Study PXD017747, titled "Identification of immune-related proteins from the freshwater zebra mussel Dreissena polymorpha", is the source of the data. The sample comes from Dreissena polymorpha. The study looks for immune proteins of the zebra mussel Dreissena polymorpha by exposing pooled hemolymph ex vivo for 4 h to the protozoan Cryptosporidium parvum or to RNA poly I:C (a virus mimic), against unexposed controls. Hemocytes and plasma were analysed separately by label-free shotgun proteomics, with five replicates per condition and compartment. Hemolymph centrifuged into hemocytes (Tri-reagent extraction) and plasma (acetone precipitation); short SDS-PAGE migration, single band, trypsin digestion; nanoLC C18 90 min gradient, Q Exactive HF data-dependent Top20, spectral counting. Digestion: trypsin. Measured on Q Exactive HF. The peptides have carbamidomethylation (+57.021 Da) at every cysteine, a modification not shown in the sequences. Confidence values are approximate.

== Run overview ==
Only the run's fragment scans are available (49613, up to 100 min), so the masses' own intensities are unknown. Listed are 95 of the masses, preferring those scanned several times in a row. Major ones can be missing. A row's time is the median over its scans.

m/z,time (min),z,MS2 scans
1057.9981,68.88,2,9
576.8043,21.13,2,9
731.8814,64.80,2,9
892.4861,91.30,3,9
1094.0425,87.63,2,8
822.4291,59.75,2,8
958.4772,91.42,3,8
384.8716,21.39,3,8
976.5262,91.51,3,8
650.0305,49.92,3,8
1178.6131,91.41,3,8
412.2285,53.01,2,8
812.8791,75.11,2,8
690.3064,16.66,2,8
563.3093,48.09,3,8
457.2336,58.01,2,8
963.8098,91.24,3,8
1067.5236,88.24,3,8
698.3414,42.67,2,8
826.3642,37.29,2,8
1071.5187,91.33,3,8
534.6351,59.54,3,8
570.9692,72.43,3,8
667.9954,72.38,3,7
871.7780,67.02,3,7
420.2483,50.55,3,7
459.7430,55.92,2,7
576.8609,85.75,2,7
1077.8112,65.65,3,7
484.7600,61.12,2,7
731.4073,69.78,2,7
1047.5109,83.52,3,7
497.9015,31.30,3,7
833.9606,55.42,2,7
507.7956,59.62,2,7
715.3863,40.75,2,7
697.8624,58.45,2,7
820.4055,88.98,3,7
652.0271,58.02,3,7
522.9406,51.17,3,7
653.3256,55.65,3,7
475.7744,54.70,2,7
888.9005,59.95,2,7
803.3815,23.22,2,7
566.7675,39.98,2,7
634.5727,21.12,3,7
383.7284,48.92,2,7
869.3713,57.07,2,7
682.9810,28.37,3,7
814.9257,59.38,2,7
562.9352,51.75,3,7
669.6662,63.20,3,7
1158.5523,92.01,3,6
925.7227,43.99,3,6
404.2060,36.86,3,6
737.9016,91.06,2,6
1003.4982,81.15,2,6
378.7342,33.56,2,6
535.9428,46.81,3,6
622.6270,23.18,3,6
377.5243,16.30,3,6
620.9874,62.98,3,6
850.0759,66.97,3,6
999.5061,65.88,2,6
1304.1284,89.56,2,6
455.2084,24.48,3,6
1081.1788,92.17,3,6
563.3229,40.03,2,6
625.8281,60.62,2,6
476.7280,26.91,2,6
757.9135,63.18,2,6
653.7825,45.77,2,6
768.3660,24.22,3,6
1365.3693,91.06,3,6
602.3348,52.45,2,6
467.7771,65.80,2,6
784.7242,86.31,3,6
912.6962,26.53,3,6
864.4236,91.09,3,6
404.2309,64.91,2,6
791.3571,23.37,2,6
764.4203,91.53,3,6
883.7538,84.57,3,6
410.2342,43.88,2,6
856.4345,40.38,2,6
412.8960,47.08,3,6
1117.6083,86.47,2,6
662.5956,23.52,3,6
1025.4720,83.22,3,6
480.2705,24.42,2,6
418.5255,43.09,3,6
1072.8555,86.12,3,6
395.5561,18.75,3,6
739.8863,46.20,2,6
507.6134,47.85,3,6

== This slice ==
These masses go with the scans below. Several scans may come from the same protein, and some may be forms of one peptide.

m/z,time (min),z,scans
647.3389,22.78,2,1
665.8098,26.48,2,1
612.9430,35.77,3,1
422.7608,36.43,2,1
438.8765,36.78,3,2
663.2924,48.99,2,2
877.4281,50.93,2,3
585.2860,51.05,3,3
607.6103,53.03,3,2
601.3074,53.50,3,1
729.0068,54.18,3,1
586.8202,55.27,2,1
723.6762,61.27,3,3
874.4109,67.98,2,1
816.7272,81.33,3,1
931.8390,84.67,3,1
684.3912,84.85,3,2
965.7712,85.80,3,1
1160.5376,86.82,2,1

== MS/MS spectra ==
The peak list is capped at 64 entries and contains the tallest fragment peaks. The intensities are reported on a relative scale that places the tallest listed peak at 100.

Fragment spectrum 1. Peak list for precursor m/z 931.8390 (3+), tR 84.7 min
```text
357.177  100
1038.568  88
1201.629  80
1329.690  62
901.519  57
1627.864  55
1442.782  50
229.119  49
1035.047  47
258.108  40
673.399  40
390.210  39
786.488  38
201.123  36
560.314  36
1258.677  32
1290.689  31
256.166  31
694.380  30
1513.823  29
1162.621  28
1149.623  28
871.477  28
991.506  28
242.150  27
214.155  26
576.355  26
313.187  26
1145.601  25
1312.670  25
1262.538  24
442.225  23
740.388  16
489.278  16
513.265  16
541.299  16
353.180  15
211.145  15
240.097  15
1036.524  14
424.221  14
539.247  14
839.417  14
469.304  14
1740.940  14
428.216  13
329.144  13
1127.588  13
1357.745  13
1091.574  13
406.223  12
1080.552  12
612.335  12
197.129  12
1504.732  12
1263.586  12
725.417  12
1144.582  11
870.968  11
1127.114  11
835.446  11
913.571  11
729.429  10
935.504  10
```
Fragment matches: [(390.210, "y3"), (489.278, "y4"), (560.314, "y5"), (673.399, "y6"), (786.488, "y7"), (901.519, "y8"), (1038.568, "y9"), (1201.629, "y10"), (1329.690, "y11"), (1442.782, "y12"), (1513.823, "y13"), (1627.864, "y14"), (1740.940, "y15"), (870.968, "y15 2+"), (935.504, "y16 2+"), (1035.047, "y18 2+"), (1091.574, "y19 2+"), (1127.114, "y20 2+"), (1162.621, "y21 2+"), (229.119, "b2"), (357.177, "b3"), (541.299, "b5"), (612.335, "b6"), (725.417, "b7"), (1312.670, "y11-NH3"), (1036.524, "b10-NH3"), (1149.623, "b11-NH3"), (1144.582, "b21-NH3 2+"), (201.123, "a2"), (214.155, "QI-CO internal"), (240.097, "EQ-H2O internal"), (242.150, "QI internal"), (256.166, "IAA internal"), (258.108, "EQ internal"), (313.187, "QIA internal"), (329.144, "AQE internal"), (428.216, "ELNA internal")]
Assignment: VEQIAAIAQELNALQYHDILAVNTR (near certain)
Protein: F-actin cross-linking protein (DPMN_090261, A0A9D4KXE1)

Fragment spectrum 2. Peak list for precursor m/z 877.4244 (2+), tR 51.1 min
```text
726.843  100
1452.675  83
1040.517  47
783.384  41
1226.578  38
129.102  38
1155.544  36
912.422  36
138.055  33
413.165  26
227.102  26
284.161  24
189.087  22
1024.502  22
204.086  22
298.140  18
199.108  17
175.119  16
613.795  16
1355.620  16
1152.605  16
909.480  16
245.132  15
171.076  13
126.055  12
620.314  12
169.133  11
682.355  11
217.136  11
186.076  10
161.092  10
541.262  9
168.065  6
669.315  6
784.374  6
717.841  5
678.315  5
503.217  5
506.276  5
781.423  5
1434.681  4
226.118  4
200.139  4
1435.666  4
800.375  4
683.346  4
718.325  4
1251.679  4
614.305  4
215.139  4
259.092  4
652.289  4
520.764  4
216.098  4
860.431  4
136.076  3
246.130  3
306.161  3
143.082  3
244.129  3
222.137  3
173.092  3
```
Fragment matches: [(175.119, "y1"), (306.161, "y2"), (506.276, "y4"), (620.314, "y5"), (783.384, "y6"), (912.422, "y7"), (1040.517, "y8"), (520.764, "y8 2+"), (1155.544, "y9"), (1226.578, "y10"), (613.795, "y10 2+"), (1355.620, "y11"), (678.315, "y11 2+"), (1452.675, "y12"), (726.843, "y12 2+"), (189.087, "b2"), (669.315, "y11-H2O 2+"), (1434.681, "y12-H2O"), (1435.666, "y12-NH3"), (717.841, "y12-H2O 2+"), (718.325, "y12-NH3 2+"), (171.076, "b2-H2O"), (284.161, "b3-H2O"), (161.092, "a2"), (199.108, "PE-CO internal"), (215.139, "TL internal"), (217.136, "IM-CO internal"), (227.102, "PE internal"), (244.129, "DK internal"), (245.132, "IM internal"), (298.140, "PEA internal"), (413.165, "PEAD internal"), (541.262, "PEADK internal"), (136.076, "immonium Y")]
Assignment: STLPEADKEYNSIMR (near certain)
Protein: F-actin cross-linking protein (DPMN_090261, A0A9D4KXE1)

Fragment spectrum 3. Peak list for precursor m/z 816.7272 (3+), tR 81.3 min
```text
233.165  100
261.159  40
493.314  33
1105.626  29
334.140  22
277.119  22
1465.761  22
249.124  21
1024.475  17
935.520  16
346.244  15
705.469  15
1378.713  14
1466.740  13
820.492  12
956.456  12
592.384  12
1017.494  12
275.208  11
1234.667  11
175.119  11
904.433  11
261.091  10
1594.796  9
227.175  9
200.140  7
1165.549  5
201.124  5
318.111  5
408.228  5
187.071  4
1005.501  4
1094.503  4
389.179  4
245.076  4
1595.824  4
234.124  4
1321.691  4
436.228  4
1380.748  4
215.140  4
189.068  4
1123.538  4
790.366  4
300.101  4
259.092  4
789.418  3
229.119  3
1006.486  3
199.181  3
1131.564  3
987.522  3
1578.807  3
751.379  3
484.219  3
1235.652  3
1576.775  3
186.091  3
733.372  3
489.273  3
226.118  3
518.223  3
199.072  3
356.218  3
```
Fragment matches: [(275.208, "y2"), (346.244, "y3"), (493.314, "y4"), (592.384, "y5"), (705.469, "y6"), (820.492, "y7"), (935.520, "y8"), (1105.626, "y10"), (1234.667, "y11"), (1321.691, "y12"), (1378.713, "y13"), (1465.761, "y14"), (733.372, "y14 2+"), (1594.796, "y15"), (956.456, "y18 2+"), (1094.503, "y20 2+"), (261.159, "b2"), (408.228, "b3"), (1576.775, "y15-H2O"), (233.165, "a2"), (187.071, "EG internal"), (189.068, "GM internal"), (200.140, "AK internal"), (201.124, "LD-CO internal"), (229.119, "LD internal"), (249.124, "FE-CO internal"), (259.092, "EE internal"), (261.091, "ME internal"), (277.119, "FE internal"), (300.101, "EGM-H2O internal"), (318.111, "EGM internal"), (334.140, "FEG internal")]
Assignment: FIFEGMEESGSEGLDDLVFAKK (near certain)
Protein: Peptidase M20 dimerisation domain-containing protein (DPMN_000796, A0A9D4RS62)

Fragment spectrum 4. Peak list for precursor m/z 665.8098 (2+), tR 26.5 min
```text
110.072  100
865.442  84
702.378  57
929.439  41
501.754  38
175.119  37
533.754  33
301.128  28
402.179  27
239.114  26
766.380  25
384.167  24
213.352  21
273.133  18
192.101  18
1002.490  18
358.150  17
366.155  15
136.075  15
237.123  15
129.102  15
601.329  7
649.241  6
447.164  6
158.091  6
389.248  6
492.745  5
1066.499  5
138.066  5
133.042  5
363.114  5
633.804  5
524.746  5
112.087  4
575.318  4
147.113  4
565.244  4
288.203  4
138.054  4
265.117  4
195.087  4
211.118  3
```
Fragment matches: [(175.119, "y1"), (288.203, "y2"), (389.248, "y3"), (766.380, "y6"), (929.439, "y7"), (1066.499, "y8"), (533.754, "y8 2+"), (265.117, "b2"), (402.179, "b3"), (565.244, "b4"), (158.091, "y1-NH3"), (601.329, "y5-CH4SO"), (702.378, "y6-CH4SO"), (865.442, "y7-CH4SO"), (501.754, "y8-CH4SO 2+"), (524.746, "y8-H2O 2+"), (384.167, "b3-H2O"), (237.123, "a2"), (211.118, "TH-CO internal"), (239.114, "TH internal"), (273.133, "HY-CO internal"), (301.128, "HY internal"), (110.072, "immonium H"), (112.087, "immonium R-NH3"), (136.075, "immonium Y")]
Assignment: YTHYTM(ox)ETLR (near certain)
Protein: F-actin cross-linking protein (DPMN_090261, A0A9D4KXE1)

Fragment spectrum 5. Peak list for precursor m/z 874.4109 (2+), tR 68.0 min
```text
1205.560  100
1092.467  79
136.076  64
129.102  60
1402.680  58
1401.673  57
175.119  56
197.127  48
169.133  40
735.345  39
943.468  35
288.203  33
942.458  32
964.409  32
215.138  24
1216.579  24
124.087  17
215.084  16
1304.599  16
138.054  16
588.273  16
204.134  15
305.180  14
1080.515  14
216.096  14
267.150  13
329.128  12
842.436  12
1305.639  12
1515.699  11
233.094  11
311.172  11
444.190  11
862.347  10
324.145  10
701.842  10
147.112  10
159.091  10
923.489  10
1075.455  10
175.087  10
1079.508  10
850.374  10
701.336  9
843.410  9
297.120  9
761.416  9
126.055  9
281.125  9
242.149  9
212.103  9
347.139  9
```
Fragment matches: [(175.119, "y1"), (588.273, "y4"), (735.345, "y5"), (850.374, "y6"), (964.409, "y7"), (1092.467, "y8"), (1205.560, "y9"), (1401.673, "y11"), (701.336, "y11 2+"), (1515.699, "y12"), (233.094, "b2"), (347.139, "b3"), (444.190, "b4"), (1075.455, "y8-NH3"), (215.084, "b2-H2O"), (329.128, "b3-H2O"), (169.133, "PV-CO internal"), (197.127, "PV internal"), (212.103, "NP internal"), (216.096, "TN internal"), (242.149, "IQ internal"), (311.172, "NPV internal"), (136.076, "immonium Y"), (701.842, "y11 2+ isotope"), (1402.680, "y11 isotope")]
Assignment: MTNPVIQNDFSYYR (near certain)
Protein: CYRIA/CYRIB Rac1 binding domain-containing protein (DPMN_083434, A0A9D3Y9B9)

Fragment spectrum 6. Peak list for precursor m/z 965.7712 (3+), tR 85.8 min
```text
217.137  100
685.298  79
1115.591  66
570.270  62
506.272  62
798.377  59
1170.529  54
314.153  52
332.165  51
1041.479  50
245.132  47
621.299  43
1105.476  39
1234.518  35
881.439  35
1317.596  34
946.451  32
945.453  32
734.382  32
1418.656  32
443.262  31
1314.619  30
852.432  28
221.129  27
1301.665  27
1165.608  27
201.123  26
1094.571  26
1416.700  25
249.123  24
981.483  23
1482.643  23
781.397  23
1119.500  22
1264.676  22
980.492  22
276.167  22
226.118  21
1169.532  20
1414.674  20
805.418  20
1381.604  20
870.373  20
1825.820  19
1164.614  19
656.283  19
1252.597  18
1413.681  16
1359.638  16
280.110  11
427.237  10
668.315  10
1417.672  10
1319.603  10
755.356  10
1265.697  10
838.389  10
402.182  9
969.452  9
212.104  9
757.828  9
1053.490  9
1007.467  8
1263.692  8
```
Fragment matches: [(276.167, "y2"), (212.104, "y3 2+"), (570.270, "y4"), (685.298, "y5"), (798.377, "y6"), (945.453, "y7"), (1105.476, "y8"), (1234.518, "y9"), (1381.604, "y10"), (1482.643, "y11"), (245.132, "b2"), (332.165, "b3"), (1314.619, "b12"), (1413.681, "b13"), (506.272, "y4-CH4SO"), (621.299, "y5-CH4SO"), (734.382, "y6-CH4SO"), (1041.479, "y8-CH4SO"), (1170.529, "y9-CH4SO"), (1317.596, "y22-NH3 2+"), (314.153, "b3-H2O"), (427.237, "b4-H2O"), (852.432, "b8-H2O"), (217.137, "a2"), (201.123, "SI internal"), (221.129, "TF-CO internal"), (249.123, "TF internal"), (656.283, "PNHSGY internal"), (946.451, "y7 isotope"), (1414.674, "b13 isotope")]
Assignment: IMSIVDPNHSGYVTFECFLDFM(ox)TR (very likely)
Protein: F-actin cross-linking protein (DPMN_090261, A0A9D4KXE1)
Likely co-fragmented peptide: NVMGIDWPSVTWQELR/2 at m/z 965.98, with b4 402.182, y9 1115.591, y10 1301.665, y11 1416.700

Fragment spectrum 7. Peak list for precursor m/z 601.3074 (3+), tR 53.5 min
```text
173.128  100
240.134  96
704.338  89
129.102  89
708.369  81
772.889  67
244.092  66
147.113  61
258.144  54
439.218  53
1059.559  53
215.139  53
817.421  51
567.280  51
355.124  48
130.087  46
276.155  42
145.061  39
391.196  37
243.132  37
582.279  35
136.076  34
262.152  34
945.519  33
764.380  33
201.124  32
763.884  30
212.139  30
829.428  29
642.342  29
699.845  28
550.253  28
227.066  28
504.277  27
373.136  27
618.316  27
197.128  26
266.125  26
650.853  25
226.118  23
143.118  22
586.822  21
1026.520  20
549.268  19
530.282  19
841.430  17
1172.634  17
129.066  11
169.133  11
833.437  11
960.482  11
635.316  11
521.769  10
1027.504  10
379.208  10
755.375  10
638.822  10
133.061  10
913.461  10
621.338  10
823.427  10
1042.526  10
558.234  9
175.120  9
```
Fragment matches: [(147.113, "y1"), (276.155, "y2"), (439.218, "y3"), (567.280, "y4"), (704.338, "y5"), (817.421, "y6"), (945.519, "y7"), (1059.559, "y8"), (530.282, "y8 2+"), (1172.634, "y9"), (586.822, "y9 2+"), (650.853, "y10 2+"), (708.369, "y11 2+"), (772.889, "y12 2+"), (829.428, "y13 2+"), (145.061, "b2"), (258.144, "b3"), (618.316, "b11 2+"), (763.884, "b13 2+"), (129.102, "y1-H2O"), (130.087, "y1-NH3"), (549.268, "y4-H2O"), (550.253, "y4-NH3"), (1042.526, "y8-NH3"), (521.769, "y8-NH3 2+"), (642.342, "y10-NH3 2+"), (699.845, "y11-NH3 2+"), (764.380, "y12-NH3 2+"), (240.134, "b3-H2O"), (755.375, "b13-NH3 2+"), (173.128, "SL-CO internal"), (201.124, "SL internal"), (215.139, "LE-CO internal"), (243.132, "LE internal"), (244.092, "DQ internal"), (266.125, "HQ internal"), (355.124, "EDQ-H2O internal"), (373.136, "EDQ internal"), (379.208, "LHQ internal"), (558.234, "HQYE internal"), (136.076, "immonium Y")]
Assignment: GSLEDQLNKLHQYEK (near certain)
Protein: F-actin cross-linking protein (DPMN_090261, A0A9D4KXE1)

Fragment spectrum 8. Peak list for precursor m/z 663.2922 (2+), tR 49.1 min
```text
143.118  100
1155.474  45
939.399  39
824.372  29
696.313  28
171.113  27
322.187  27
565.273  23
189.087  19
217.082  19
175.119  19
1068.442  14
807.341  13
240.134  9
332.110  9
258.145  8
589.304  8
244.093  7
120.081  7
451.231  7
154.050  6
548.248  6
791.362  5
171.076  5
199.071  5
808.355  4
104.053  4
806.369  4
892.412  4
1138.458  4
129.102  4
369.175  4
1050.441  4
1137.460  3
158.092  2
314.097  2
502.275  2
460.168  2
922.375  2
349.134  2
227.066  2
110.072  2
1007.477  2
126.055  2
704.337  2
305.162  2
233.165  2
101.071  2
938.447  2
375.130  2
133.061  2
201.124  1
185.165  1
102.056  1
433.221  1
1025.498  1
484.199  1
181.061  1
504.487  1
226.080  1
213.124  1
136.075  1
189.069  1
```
Fragment matches: [(175.119, "y1"), (322.187, "y2"), (451.231, "y3"), (565.273, "y4"), (696.313, "y5"), (824.372, "y6"), (939.399, "y7"), (1068.442, "y8"), (1155.474, "y9"), (171.113, "b2"), (258.145, "b3"), (158.092, "y1-NH3"), (305.162, "y2-NH3"), (433.221, "y3-H2O"), (548.248, "y4-NH3"), (806.369, "y6-H2O"), (807.341, "y6-NH3"), (922.375, "y7-NH3"), (1050.441, "y8-H2O"), (1137.460, "y9-H2O"), (240.134, "b3-H2O"), (369.175, "b4-H2O"), (484.199, "b5-H2O"), (143.118, "a2"), (189.087, "SE-CO internal"), (199.071, "SE-H2O internal"), (201.124, "IS internal"), (217.082, "SE internal"), (244.093, "DQ internal"), (314.097, "SED-H2O internal"), (332.110, "SED internal"), (375.130, "DQM internal"), (460.168, "SEDQ internal"), (101.071, "immonium Q"), (102.056, "immonium E"), (104.053, "immonium M"), (120.081, "immonium F"), (1138.458, "y9-H2O isotope")]
Assignment: GISEDQMNEFR (near certain)
Protein: F-actin cross-linking protein (DPMN_090261, A0A9D4KXE1)
Likely co-fragmented peptide: FIDRFAGMSATSDSGAQAR/3 at m/z 663.31, with y5 502.275, y6 589.304, y7 704.337, y8 791.362, y9 892.412

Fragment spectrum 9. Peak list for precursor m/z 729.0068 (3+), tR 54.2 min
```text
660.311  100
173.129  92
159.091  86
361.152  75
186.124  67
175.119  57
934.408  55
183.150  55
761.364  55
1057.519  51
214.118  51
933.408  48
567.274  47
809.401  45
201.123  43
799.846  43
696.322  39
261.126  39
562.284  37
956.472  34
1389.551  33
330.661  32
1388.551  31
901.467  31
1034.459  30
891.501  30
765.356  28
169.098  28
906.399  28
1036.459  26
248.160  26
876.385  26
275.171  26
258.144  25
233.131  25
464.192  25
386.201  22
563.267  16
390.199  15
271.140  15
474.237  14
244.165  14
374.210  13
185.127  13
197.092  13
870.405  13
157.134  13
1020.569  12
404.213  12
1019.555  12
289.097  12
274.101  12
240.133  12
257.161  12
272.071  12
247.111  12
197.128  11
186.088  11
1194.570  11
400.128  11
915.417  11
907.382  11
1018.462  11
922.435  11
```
Fragment matches: [(390.199, "y3"), (870.405, "y8"), (1388.551, "y13"), (799.846, "y15 2+"), (214.118, "b2"), (361.152, "b3"), (474.237, "b4"), (258.144, "y2-H2O"), (197.092, "b2-NH3"), (186.124, "a2"), (1389.551, "y13 isotope")]
Assignment: NVM(ox)LLPIGACDDGAHSQNEK (very likely)
Protein: Peptidase M20 dimerisation domain-containing protein (DPMN_000796, A0A9D4RS62)
Likely co-fragmented peptide: SIECQADGTWTGDTPVCER/3 at m/z 727.98, with y1 175.119, b2 201.123, y3 464.192, y5 660.311, y6 761.364, y7 876.385, y8 933.408, y9 1034.459

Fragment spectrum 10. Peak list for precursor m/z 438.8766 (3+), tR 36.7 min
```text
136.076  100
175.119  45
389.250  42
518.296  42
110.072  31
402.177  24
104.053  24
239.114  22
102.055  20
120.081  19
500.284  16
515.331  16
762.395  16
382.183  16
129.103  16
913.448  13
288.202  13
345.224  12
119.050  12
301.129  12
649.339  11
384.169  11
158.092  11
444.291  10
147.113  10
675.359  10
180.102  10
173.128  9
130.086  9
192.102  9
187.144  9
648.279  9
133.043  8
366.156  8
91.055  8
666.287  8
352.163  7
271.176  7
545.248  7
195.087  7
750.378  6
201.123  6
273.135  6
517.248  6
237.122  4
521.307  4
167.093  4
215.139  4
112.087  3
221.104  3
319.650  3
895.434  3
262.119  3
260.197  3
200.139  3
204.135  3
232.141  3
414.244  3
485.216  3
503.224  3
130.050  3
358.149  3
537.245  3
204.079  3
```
Against scan 4, the neutral mass is about 16.00 Da lighter. The peaks in common include scan 4's b3, y1, y2 and y3. Shifted by that mass: scan 4's y6 to 750.378, y7 to 913.448.
Fragment matches: [(175.119, "y1"), (288.202, "y2"), (389.250, "y3"), (518.296, "y4"), (649.339, "y5"), (750.378, "y6"), (913.448, "y7"), (402.177, "b3"), (666.287, "b5"), (158.092, "y1-NH3"), (271.176, "y2-NH3"), (500.284, "y4-H2O"), (895.434, "y7-H2O"), (517.248, "y8-NH3 2+"), (384.169, "b3-H2O"), (648.279, "b5-H2O"), (237.122, "a2"), (187.144, "TL-CO internal"), (215.139, "TL internal"), (221.104, "TH-H2O internal"), (239.114, "TH internal"), (273.135, "HY-CO internal"), (301.129, "HY internal"), (503.224, "THYT internal"), (102.055, "immonium E"), (104.053, "immonium M"), (110.072, "immonium H"), (112.087, "immonium R-NH3"), (136.076, "immonium Y")]
Assignment: YTHYTMETLR (near certain)
Protein: F-actin cross-linking protein (DPMN_090261, A0A9D4KXE1)
Likely co-fragmented peptide: LSCAVIGR/2 at m/z 438.24, with b2 201.123, y2 232.141, y3 345.224, y4 444.291, y5 515.331, y6 675.359, y7 762.395

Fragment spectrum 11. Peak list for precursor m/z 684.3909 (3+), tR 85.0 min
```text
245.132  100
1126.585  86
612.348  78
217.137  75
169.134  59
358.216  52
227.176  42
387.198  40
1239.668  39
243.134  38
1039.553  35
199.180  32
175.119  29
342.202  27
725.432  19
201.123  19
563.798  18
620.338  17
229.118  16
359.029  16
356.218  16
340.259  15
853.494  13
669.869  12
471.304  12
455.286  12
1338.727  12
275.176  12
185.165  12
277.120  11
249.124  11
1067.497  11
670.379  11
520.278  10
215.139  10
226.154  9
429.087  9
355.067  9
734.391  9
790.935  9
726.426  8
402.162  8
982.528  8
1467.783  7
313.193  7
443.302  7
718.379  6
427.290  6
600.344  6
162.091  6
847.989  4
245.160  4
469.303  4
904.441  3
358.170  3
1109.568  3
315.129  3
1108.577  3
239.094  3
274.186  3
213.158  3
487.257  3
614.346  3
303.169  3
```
Fragment matches: [(175.119, "y1"), (387.198, "y3"), (612.348, "y5"), (725.432, "y6"), (853.494, "y7"), (982.528, "y8"), (1039.553, "y9"), (520.278, "y9 2+"), (1126.585, "y10"), (563.798, "y10 2+"), (1239.668, "y11"), (620.338, "y11 2+"), (1338.727, "y12"), (669.869, "y12 2+"), (1467.783, "y13"), (734.391, "y13 2+"), (790.935, "y14 2+"), (245.132, "b2"), (358.216, "b3"), (471.304, "b4"), (1108.577, "y10-H2O"), (1109.568, "y10-NH3"), (217.137, "a2"), (443.302, "a4"), (185.165, "VI-CO internal"), (199.180, "LL-CO internal"), (201.123, "IS internal"), (213.158, "VI internal"), (215.139, "LE-CO internal"), (226.154, "PK internal"), (227.176, "LL internal"), (229.118, "EV internal"), (243.134, "LE internal"), (315.129, "GEQ internal"), (340.259, "LLL internal"), (342.202, "LEV internal"), (356.218, "LLE internal"), (402.162, "SGEQ internal"), (455.286, "LLEV internal"), (469.303, "LLLE internal")]
Assignment: LMLLLEVISGEQLPKPDR (near certain)
Protein: F-actin cross-linking protein (DPMN_090261, A0A9D4KXE1)

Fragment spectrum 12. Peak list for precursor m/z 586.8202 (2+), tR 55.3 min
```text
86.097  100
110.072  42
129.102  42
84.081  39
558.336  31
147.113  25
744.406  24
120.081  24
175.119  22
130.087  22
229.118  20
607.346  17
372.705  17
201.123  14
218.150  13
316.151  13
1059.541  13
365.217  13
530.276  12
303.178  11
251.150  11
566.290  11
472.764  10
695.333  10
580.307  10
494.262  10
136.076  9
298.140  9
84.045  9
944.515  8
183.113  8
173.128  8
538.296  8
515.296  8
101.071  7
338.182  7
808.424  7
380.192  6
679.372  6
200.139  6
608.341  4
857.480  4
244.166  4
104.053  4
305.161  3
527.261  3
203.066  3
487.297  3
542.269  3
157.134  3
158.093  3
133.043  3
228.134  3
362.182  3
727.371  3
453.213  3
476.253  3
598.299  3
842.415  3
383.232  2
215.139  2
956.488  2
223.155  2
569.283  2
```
Fragment matches: [(147.113, "y1"), (218.150, "y2"), (365.217, "y3"), (494.262, "y4"), (607.346, "y5"), (744.406, "y6"), (372.705, "y6 2+"), (857.480, "y7"), (944.515, "y8"), (472.764, "y8 2+"), (1059.541, "y9"), (530.276, "y9 2+"), (229.118, "b2"), (316.151, "b3"), (566.290, "b5"), (679.372, "b6"), (808.424, "b7"), (129.102, "y1-H2O"), (130.087, "y1-NH3"), (200.139, "y2-H2O"), (476.253, "y4-H2O"), (727.371, "y6-NH3"), (298.140, "b3-H2O"), (201.123, "a2"), (538.296, "a5"), (203.066, "DS internal"), (223.155, "LH-CO internal"), (251.150, "LH internal"), (338.182, "SLH internal"), (362.182, "HLE-H2O internal"), (380.192, "HLE internal"), (527.261, "HLEF internal"), (84.045, "immonium E-H2O"), (84.081, "immonium K-NH3"), (86.097, "immonium L/I"), (110.072, "immonium H"), (120.081, "immonium F")]
Assignment: IDSLHLEFAK (near certain)
Protein: F-actin cross-linking protein (DPMN_090261, A0A9D4KXE1)

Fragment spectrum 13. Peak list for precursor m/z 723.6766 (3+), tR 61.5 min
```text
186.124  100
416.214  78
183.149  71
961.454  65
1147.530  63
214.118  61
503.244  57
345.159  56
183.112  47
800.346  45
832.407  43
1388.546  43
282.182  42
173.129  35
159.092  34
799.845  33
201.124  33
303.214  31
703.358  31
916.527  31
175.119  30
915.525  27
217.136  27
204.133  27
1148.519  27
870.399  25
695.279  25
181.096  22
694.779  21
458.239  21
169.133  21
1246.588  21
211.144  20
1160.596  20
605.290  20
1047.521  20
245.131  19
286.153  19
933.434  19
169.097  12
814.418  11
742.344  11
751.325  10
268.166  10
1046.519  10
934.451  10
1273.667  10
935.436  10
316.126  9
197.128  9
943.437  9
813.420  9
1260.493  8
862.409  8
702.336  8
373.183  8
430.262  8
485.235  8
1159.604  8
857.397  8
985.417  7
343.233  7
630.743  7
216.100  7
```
Compared with scan 9, this peptide measures about 15.99 Da lighter. Recurring here: that scan's b2, y8, y13 and y15 2+. Shifted by that mass: that scan's b3 to 345.159, b4 to 458.239.
Fragment matches: [(605.290, "y5"), (742.344, "y6"), (870.399, "y8"), (985.417, "y9"), (1260.493, "y11"), (630.743, "y11 2+"), (1388.546, "y13"), (694.779, "y13 2+"), (751.325, "y14 2+"), (799.845, "y15 2+"), (214.118, "b2"), (345.159, "b3"), (458.239, "b4"), (186.124, "a2"), (268.166, "PIG internal"), (695.279, "y13 2+ isotope"), (800.346, "y15 2+ isotope")]
Assignment: NVMLLPIGACDDGAHSQNEK (near certain)
Protein: Peptidase M20 dimerisation domain-containing protein (DPMN_000796, A0A9D4RS62)

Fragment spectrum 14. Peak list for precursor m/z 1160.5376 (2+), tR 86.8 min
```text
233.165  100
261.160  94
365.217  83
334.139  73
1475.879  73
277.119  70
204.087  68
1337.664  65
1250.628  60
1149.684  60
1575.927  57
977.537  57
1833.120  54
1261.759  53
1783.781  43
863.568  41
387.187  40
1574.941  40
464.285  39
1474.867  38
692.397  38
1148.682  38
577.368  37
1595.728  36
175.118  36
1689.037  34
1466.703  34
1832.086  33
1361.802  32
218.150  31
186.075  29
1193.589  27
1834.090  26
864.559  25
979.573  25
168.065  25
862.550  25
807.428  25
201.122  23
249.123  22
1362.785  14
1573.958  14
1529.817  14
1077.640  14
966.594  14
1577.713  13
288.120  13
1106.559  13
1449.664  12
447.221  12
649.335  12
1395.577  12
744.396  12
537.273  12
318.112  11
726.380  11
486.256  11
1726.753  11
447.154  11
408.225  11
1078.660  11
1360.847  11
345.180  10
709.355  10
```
Relative to scan 3, the neutral mass is about 128.10 Da lighter. The peaks in common include scan 3's b2 and b3. Moved by the same mass: scan 3's y3 to 218.150 (y2 here), y4 to 365.217 (y3 here), y5 to 464.285 (y4 here), y6 to 577.368 (y5 here), y7 to 692.397 (y6 here).
Fragment matches: [(218.150, "y2"), (365.217, "y3"), (464.285, "y4"), (577.368, "y5"), (692.397, "y6"), (807.428, "y7"), (977.537, "y9"), (1106.559, "y10"), (1193.589, "y11"), (1250.628, "y12"), (1337.664, "y13"), (1466.703, "y14"), (1595.728, "y15"), (1726.753, "y16"), (1783.781, "y17"), (261.160, "b2"), (408.225, "b3"), (537.273, "b4"), (201.122, "y2-NH3"), (1449.664, "y14-NH3"), (1577.713, "y15-H2O"), (233.165, "a2"), (249.123, "FE-CO internal"), (277.119, "FE internal"), (318.112, "EGM internal"), (334.139, "FEG internal"), (387.187, "SEGL internal"), (447.154, "EGME internal"), (447.221, "IFEG internal")]
Assignment: FIFEGMEESGSEGLDDLVFAK (near certain)
Protein: Peptidase M20 dimerisation domain-containing protein (DPMN_000796, A0A9D4RS62)

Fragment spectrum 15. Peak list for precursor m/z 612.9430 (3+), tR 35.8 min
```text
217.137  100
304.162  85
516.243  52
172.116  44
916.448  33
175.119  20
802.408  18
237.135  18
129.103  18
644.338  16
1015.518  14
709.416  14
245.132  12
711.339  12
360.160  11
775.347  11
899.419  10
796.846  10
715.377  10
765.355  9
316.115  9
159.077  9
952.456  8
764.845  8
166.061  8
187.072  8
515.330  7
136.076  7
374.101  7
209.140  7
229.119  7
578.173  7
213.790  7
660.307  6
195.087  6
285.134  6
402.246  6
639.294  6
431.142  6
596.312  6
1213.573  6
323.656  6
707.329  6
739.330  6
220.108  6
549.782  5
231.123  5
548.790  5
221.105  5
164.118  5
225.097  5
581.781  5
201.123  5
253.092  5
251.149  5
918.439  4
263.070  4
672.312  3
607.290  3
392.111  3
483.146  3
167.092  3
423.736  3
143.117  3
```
Fragment matches: [(175.119, "y1"), (304.162, "y2"), (516.243, "y4"), (644.338, "y5"), (715.377, "y6"), (802.408, "y7"), (916.448, "y8"), (1015.518, "y9"), (581.781, "y10 2+"), (639.294, "y11 2+"), (739.330, "y13 2+"), (796.846, "y14 2+"), (245.132, "b2"), (360.160, "b3"), (899.419, "y8-NH3"), (549.782, "y10-CH4SO 2+"), (764.845, "y14-CH4SO 2+"), (217.137, "a2"), (159.077, "SA internal"), (187.072, "DA internal"), (201.123, "LD-CO internal"), (229.119, "LD internal"), (263.070, "DM(ox) internal"), (316.115, "DAE internal"), (374.101, "EDM(ox)-H2O internal"), (392.111, "EDM(ox) internal"), (431.142, "DAED internal")]
Assignment: MLDAEDM(ox)VNSAKPDER (near certain)
Protein: F-actin cross-linking protein (DPMN_090261, A0A9D4KXE1)

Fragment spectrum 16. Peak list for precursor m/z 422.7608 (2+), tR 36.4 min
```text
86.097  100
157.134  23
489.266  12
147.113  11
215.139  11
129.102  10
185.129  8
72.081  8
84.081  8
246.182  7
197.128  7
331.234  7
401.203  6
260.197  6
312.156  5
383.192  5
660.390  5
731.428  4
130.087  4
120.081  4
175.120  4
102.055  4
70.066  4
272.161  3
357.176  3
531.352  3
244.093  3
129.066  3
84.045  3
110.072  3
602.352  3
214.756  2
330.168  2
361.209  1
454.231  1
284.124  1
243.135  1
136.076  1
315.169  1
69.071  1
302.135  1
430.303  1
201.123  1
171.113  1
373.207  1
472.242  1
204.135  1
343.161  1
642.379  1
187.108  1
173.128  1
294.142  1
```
Fragment matches: [(147.113, "y1"), (260.197, "y2"), (331.234, "y3"), (430.303, "y4"), (531.352, "y5"), (660.390, "y6"), (731.428, "y7"), (185.129, "b2"), (129.102, "y1-H2O"), (130.087, "y1-NH3"), (642.379, "y6-H2O"), (157.134, "a2"), (171.113, "VA internal"), (173.128, "TV-CO internal"), (201.123, "TV internal"), (272.161, "TVA internal"), (284.124, "AET-H2O internal"), (302.135, "AET internal"), (312.156, "ETV-H2O internal"), (330.168, "ETV internal"), (401.203, "AETV internal"), (72.081, "immonium V"), (84.045, "immonium E-H2O"), (84.081, "immonium K-NH3"), (86.097, "immonium L/I"), (102.055, "immonium E")]
Assignment: LAETVAIK (near certain)
Protein: Peptidase M20 dimerisation domain-containing protein (DPMN_000796, A0A9D4RS62)

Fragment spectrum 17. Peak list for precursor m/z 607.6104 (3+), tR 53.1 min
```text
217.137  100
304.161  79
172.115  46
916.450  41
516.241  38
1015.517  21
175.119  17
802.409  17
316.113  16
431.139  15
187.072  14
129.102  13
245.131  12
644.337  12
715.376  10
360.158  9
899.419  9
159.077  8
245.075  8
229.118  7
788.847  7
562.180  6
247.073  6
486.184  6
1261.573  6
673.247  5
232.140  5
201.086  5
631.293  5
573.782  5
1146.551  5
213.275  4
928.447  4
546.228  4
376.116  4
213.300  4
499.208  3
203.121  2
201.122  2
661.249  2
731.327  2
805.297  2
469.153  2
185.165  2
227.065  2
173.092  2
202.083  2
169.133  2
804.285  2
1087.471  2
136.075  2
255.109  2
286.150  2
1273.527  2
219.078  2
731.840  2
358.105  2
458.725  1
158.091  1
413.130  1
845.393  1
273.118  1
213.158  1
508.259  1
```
Against scan 15, the neutral mass is about 16.00 Da lighter. The peaks in common include that scan's y1, y2, y4, y5, y6, y7, y8 and y9. Moved by the same mass, divided by the ion's charge: that scan's y10 2+ to 573.782, y11 2+ to 631.293, y13 2+ to 731.327, y14 2+ to 788.847.
Fragment matches: [(175.119, "y1"), (304.161, "y2"), (516.241, "y4"), (644.337, "y5"), (715.376, "y6"), (802.409, "y7"), (916.450, "y8"), (458.725, "y8 2+"), (1015.517, "y9"), (508.259, "y9 2+"), (1146.551, "y10"), (573.782, "y10 2+"), (1261.573, "y11"), (631.293, "y11 2+"), (731.327, "y13 2+"), (788.847, "y14 2+"), (845.393, "y15 2+"), (245.131, "b2"), (360.158, "b3"), (158.091, "y1-NH3"), (286.150, "y2-H2O"), (499.208, "y4-NH3"), (899.419, "y8-NH3"), (217.137, "a2"), (159.077, "SA internal"), (173.092, "AE-CO internal"), (187.072, "DA internal"), (201.086, "AE internal"), (201.122, "LD-CO internal"), (202.083, "NS internal"), (219.078, "DM-CO internal"), (227.065, "ED-H2O internal"), (229.118, "LD internal"), (245.075, "ED internal"), (247.073, "DM internal"), (255.109, "NSA-H2O internal"), (273.118, "NSA internal"), (316.113, "DAE internal"), (358.105, "EDM-H2O internal"), (376.116, "EDM internal"), (431.139, "DAED internal")]
Assignment: MLDAEDMVNSAKPDER (near certain)
Protein: F-actin cross-linking protein (DPMN_090261, A0A9D4KXE1)

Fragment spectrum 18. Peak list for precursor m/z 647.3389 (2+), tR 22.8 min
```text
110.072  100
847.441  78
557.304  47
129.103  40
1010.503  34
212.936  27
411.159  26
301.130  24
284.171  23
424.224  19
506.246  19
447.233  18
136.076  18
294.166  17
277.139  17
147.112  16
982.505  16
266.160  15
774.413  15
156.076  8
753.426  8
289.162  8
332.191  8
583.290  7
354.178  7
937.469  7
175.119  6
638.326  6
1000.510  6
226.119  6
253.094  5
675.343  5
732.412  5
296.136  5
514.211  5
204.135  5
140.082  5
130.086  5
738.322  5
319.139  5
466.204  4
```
Fragment matches: [(147.112, "y1"), (284.171, "y2"), (447.233, "y3"), (675.343, "y5"), (1000.510, "y8"), (294.166, "b2"), (506.246, "b4"), (732.412, "b6"), (847.441, "b7"), (424.224, "b7 2+"), (1010.503, "b8"), (129.103, "y1-H2O"), (130.086, "y1-NH3"), (266.160, "y2-H2O"), (982.505, "y8-H2O"), (277.139, "b2-NH3"), (638.326, "p-H2O 2+"), (301.130, "YH internal"), (110.072, "immonium H"), (136.076, "immonium Y")]
Assignment: HRPDLIDYHK (near certain)
Protein: F-actin cross-linking protein (DPMN_090261, A0A9D4KXE1)
Likely co-fragmented peptide: GTHDMPVPQQGK/2 at m/z 647.81, with y2 204.135, b3 296.136, y3 332.191, b4 411.159, y5 557.304, b7 738.322, y7 753.426

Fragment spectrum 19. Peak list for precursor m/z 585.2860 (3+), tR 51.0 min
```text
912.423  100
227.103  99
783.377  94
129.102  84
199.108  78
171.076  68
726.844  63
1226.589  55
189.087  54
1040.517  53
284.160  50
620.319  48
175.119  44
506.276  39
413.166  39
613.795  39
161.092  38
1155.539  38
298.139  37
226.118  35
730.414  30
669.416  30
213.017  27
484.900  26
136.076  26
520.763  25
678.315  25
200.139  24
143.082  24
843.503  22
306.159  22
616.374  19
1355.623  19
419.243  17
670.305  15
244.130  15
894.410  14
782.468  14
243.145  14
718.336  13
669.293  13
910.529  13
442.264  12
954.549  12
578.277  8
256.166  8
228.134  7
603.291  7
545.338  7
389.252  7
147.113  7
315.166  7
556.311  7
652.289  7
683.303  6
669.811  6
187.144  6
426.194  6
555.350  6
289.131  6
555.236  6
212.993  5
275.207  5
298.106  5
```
Same neutral mass as scan 2, in a different charge state and at about the same time. Recurring here: scan 2's y8, y8 2+, y9, y10, y10 2+, y11, y11 2+ and y12 2+.
Fragment matches: [(175.119, "y1"), (306.159, "y2"), (419.243, "y3"), (506.276, "y4"), (620.319, "y5"), (783.377, "y6"), (912.423, "y7"), (1040.517, "y8"), (520.763, "y8 2+"), (1155.539, "y9"), (578.277, "y9 2+"), (1226.589, "y10"), (613.795, "y10 2+"), (1355.623, "y11"), (678.315, "y11 2+"), (726.844, "y12 2+"), (484.900, "y12 3+"), (189.087, "b2"), (289.131, "y2-NH3"), (603.291, "y5-NH3"), (894.410, "y7-H2O"), (718.336, "y12-NH3 2+"), (171.076, "b2-H2O"), (284.160, "b3-H2O"), (161.092, "a2"), (199.108, "PE-CO internal"), (227.103, "PE internal"), (244.130, "DK internal"), (298.139, "PEA internal"), (315.166, "ADK internal"), (413.166, "PEAD internal"), (670.305, "PEADKE internal"), (136.076, "immonium Y")]
Assignment: STLPEADKEYNSIMR (near certain)
Protein: F-actin cross-linking protein (DPMN_090261, A0A9D4KXE1)

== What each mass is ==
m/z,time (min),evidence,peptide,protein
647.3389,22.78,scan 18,HRPDLIDYHK,F-actin cross-linking protein (A0A9D4KXE1)
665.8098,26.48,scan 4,YTHYTM(ox)ETLR,F-actin cross-linking protein (A0A9D4KXE1)
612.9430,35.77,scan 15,MLDAEDM(ox)VNSAKPDER,F-actin cross-linking protein (A0A9D4KXE1)
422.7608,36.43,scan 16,LAETVAIK,Peptidase M20 dimerisation domain-containing protein (A0A9D4RS62)
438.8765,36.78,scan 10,YTHYTMETLR,F-actin cross-linking protein (A0A9D4KXE1)
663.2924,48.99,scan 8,GISEDQMNEFR,F-actin cross-linking protein (A0A9D4KXE1)
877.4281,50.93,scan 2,STLPEADKEYNSIMR,F-actin cross-linking protein (A0A9D4KXE1)
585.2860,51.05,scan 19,STLPEADKEYNSIMR,F-actin cross-linking protein (A0A9D4KXE1)
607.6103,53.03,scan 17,MLDAEDMVNSAKPDER,F-actin cross-linking protein (A0A9D4KXE1)
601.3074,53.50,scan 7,GSLEDQLNKLHQYEK,F-actin cross-linking protein (A0A9D4KXE1)
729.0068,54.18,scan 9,NVM(ox)LLPIGACDDGAHSQNEK,Peptidase M20 dimerisation domain-containing protein (A0A9D4RS62)
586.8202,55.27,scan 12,IDSLHLEFAK,F-actin cross-linking protein (A0A9D4KXE1)
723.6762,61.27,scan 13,NVMLLPIGACDDGAHSQNEK,Peptidase M20 dimerisation domain-containing protein (A0A9D4RS62)
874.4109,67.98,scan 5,MTNPVIQNDFSYYR,CYRIA/CYRIB Rac1 binding domain-containing protein (A0A9D3Y9B9)
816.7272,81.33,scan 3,FIFEGMEESGSEGLDDLVFAKK,Peptidase M20 dimerisation domain-containing protein (A0A9D4RS62)
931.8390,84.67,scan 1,VEQIAAIAQELNALQYHDILAVNTR,F-actin cross-linking protein (A0A9D4KXE1)
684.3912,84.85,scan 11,LMLLLEVISGEQLPKPDR,F-actin cross-linking protein (A0A9D4KXE1)
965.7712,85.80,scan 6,IMSIVDPNHSGYVTFECFLDFM(ox)TR,F-actin cross-linking protein (A0A9D4KXE1)
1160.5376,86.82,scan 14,FIFEGMEESGSEGLDDLVFAK,Peptidase M20 dimerisation domain-containing protein (A0A9D4RS62)

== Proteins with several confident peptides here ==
- Scans 1, 2, 4, 6, 7, 8, 10, 11, 12, 15, 17, 18 and 19: 10 peptides of F-actin cross-linking protein (DPMN_090261, A0A9D4KXE1). These scans cover residues 64-81, 185-194, 220-235, 450-474, 506-515, 555-569, 660-674, 703-712, 740-750 and 793-816 of its 927 residues.
- Scans 3, 9, 13, 14 and 16: 4 peptides of Peptidase M20 dimerisation domain-containing protein (DPMN_000796, A0A9D4RS62). These scans cover residues 19-26, 157-178 and 428-447 of its 458 residues.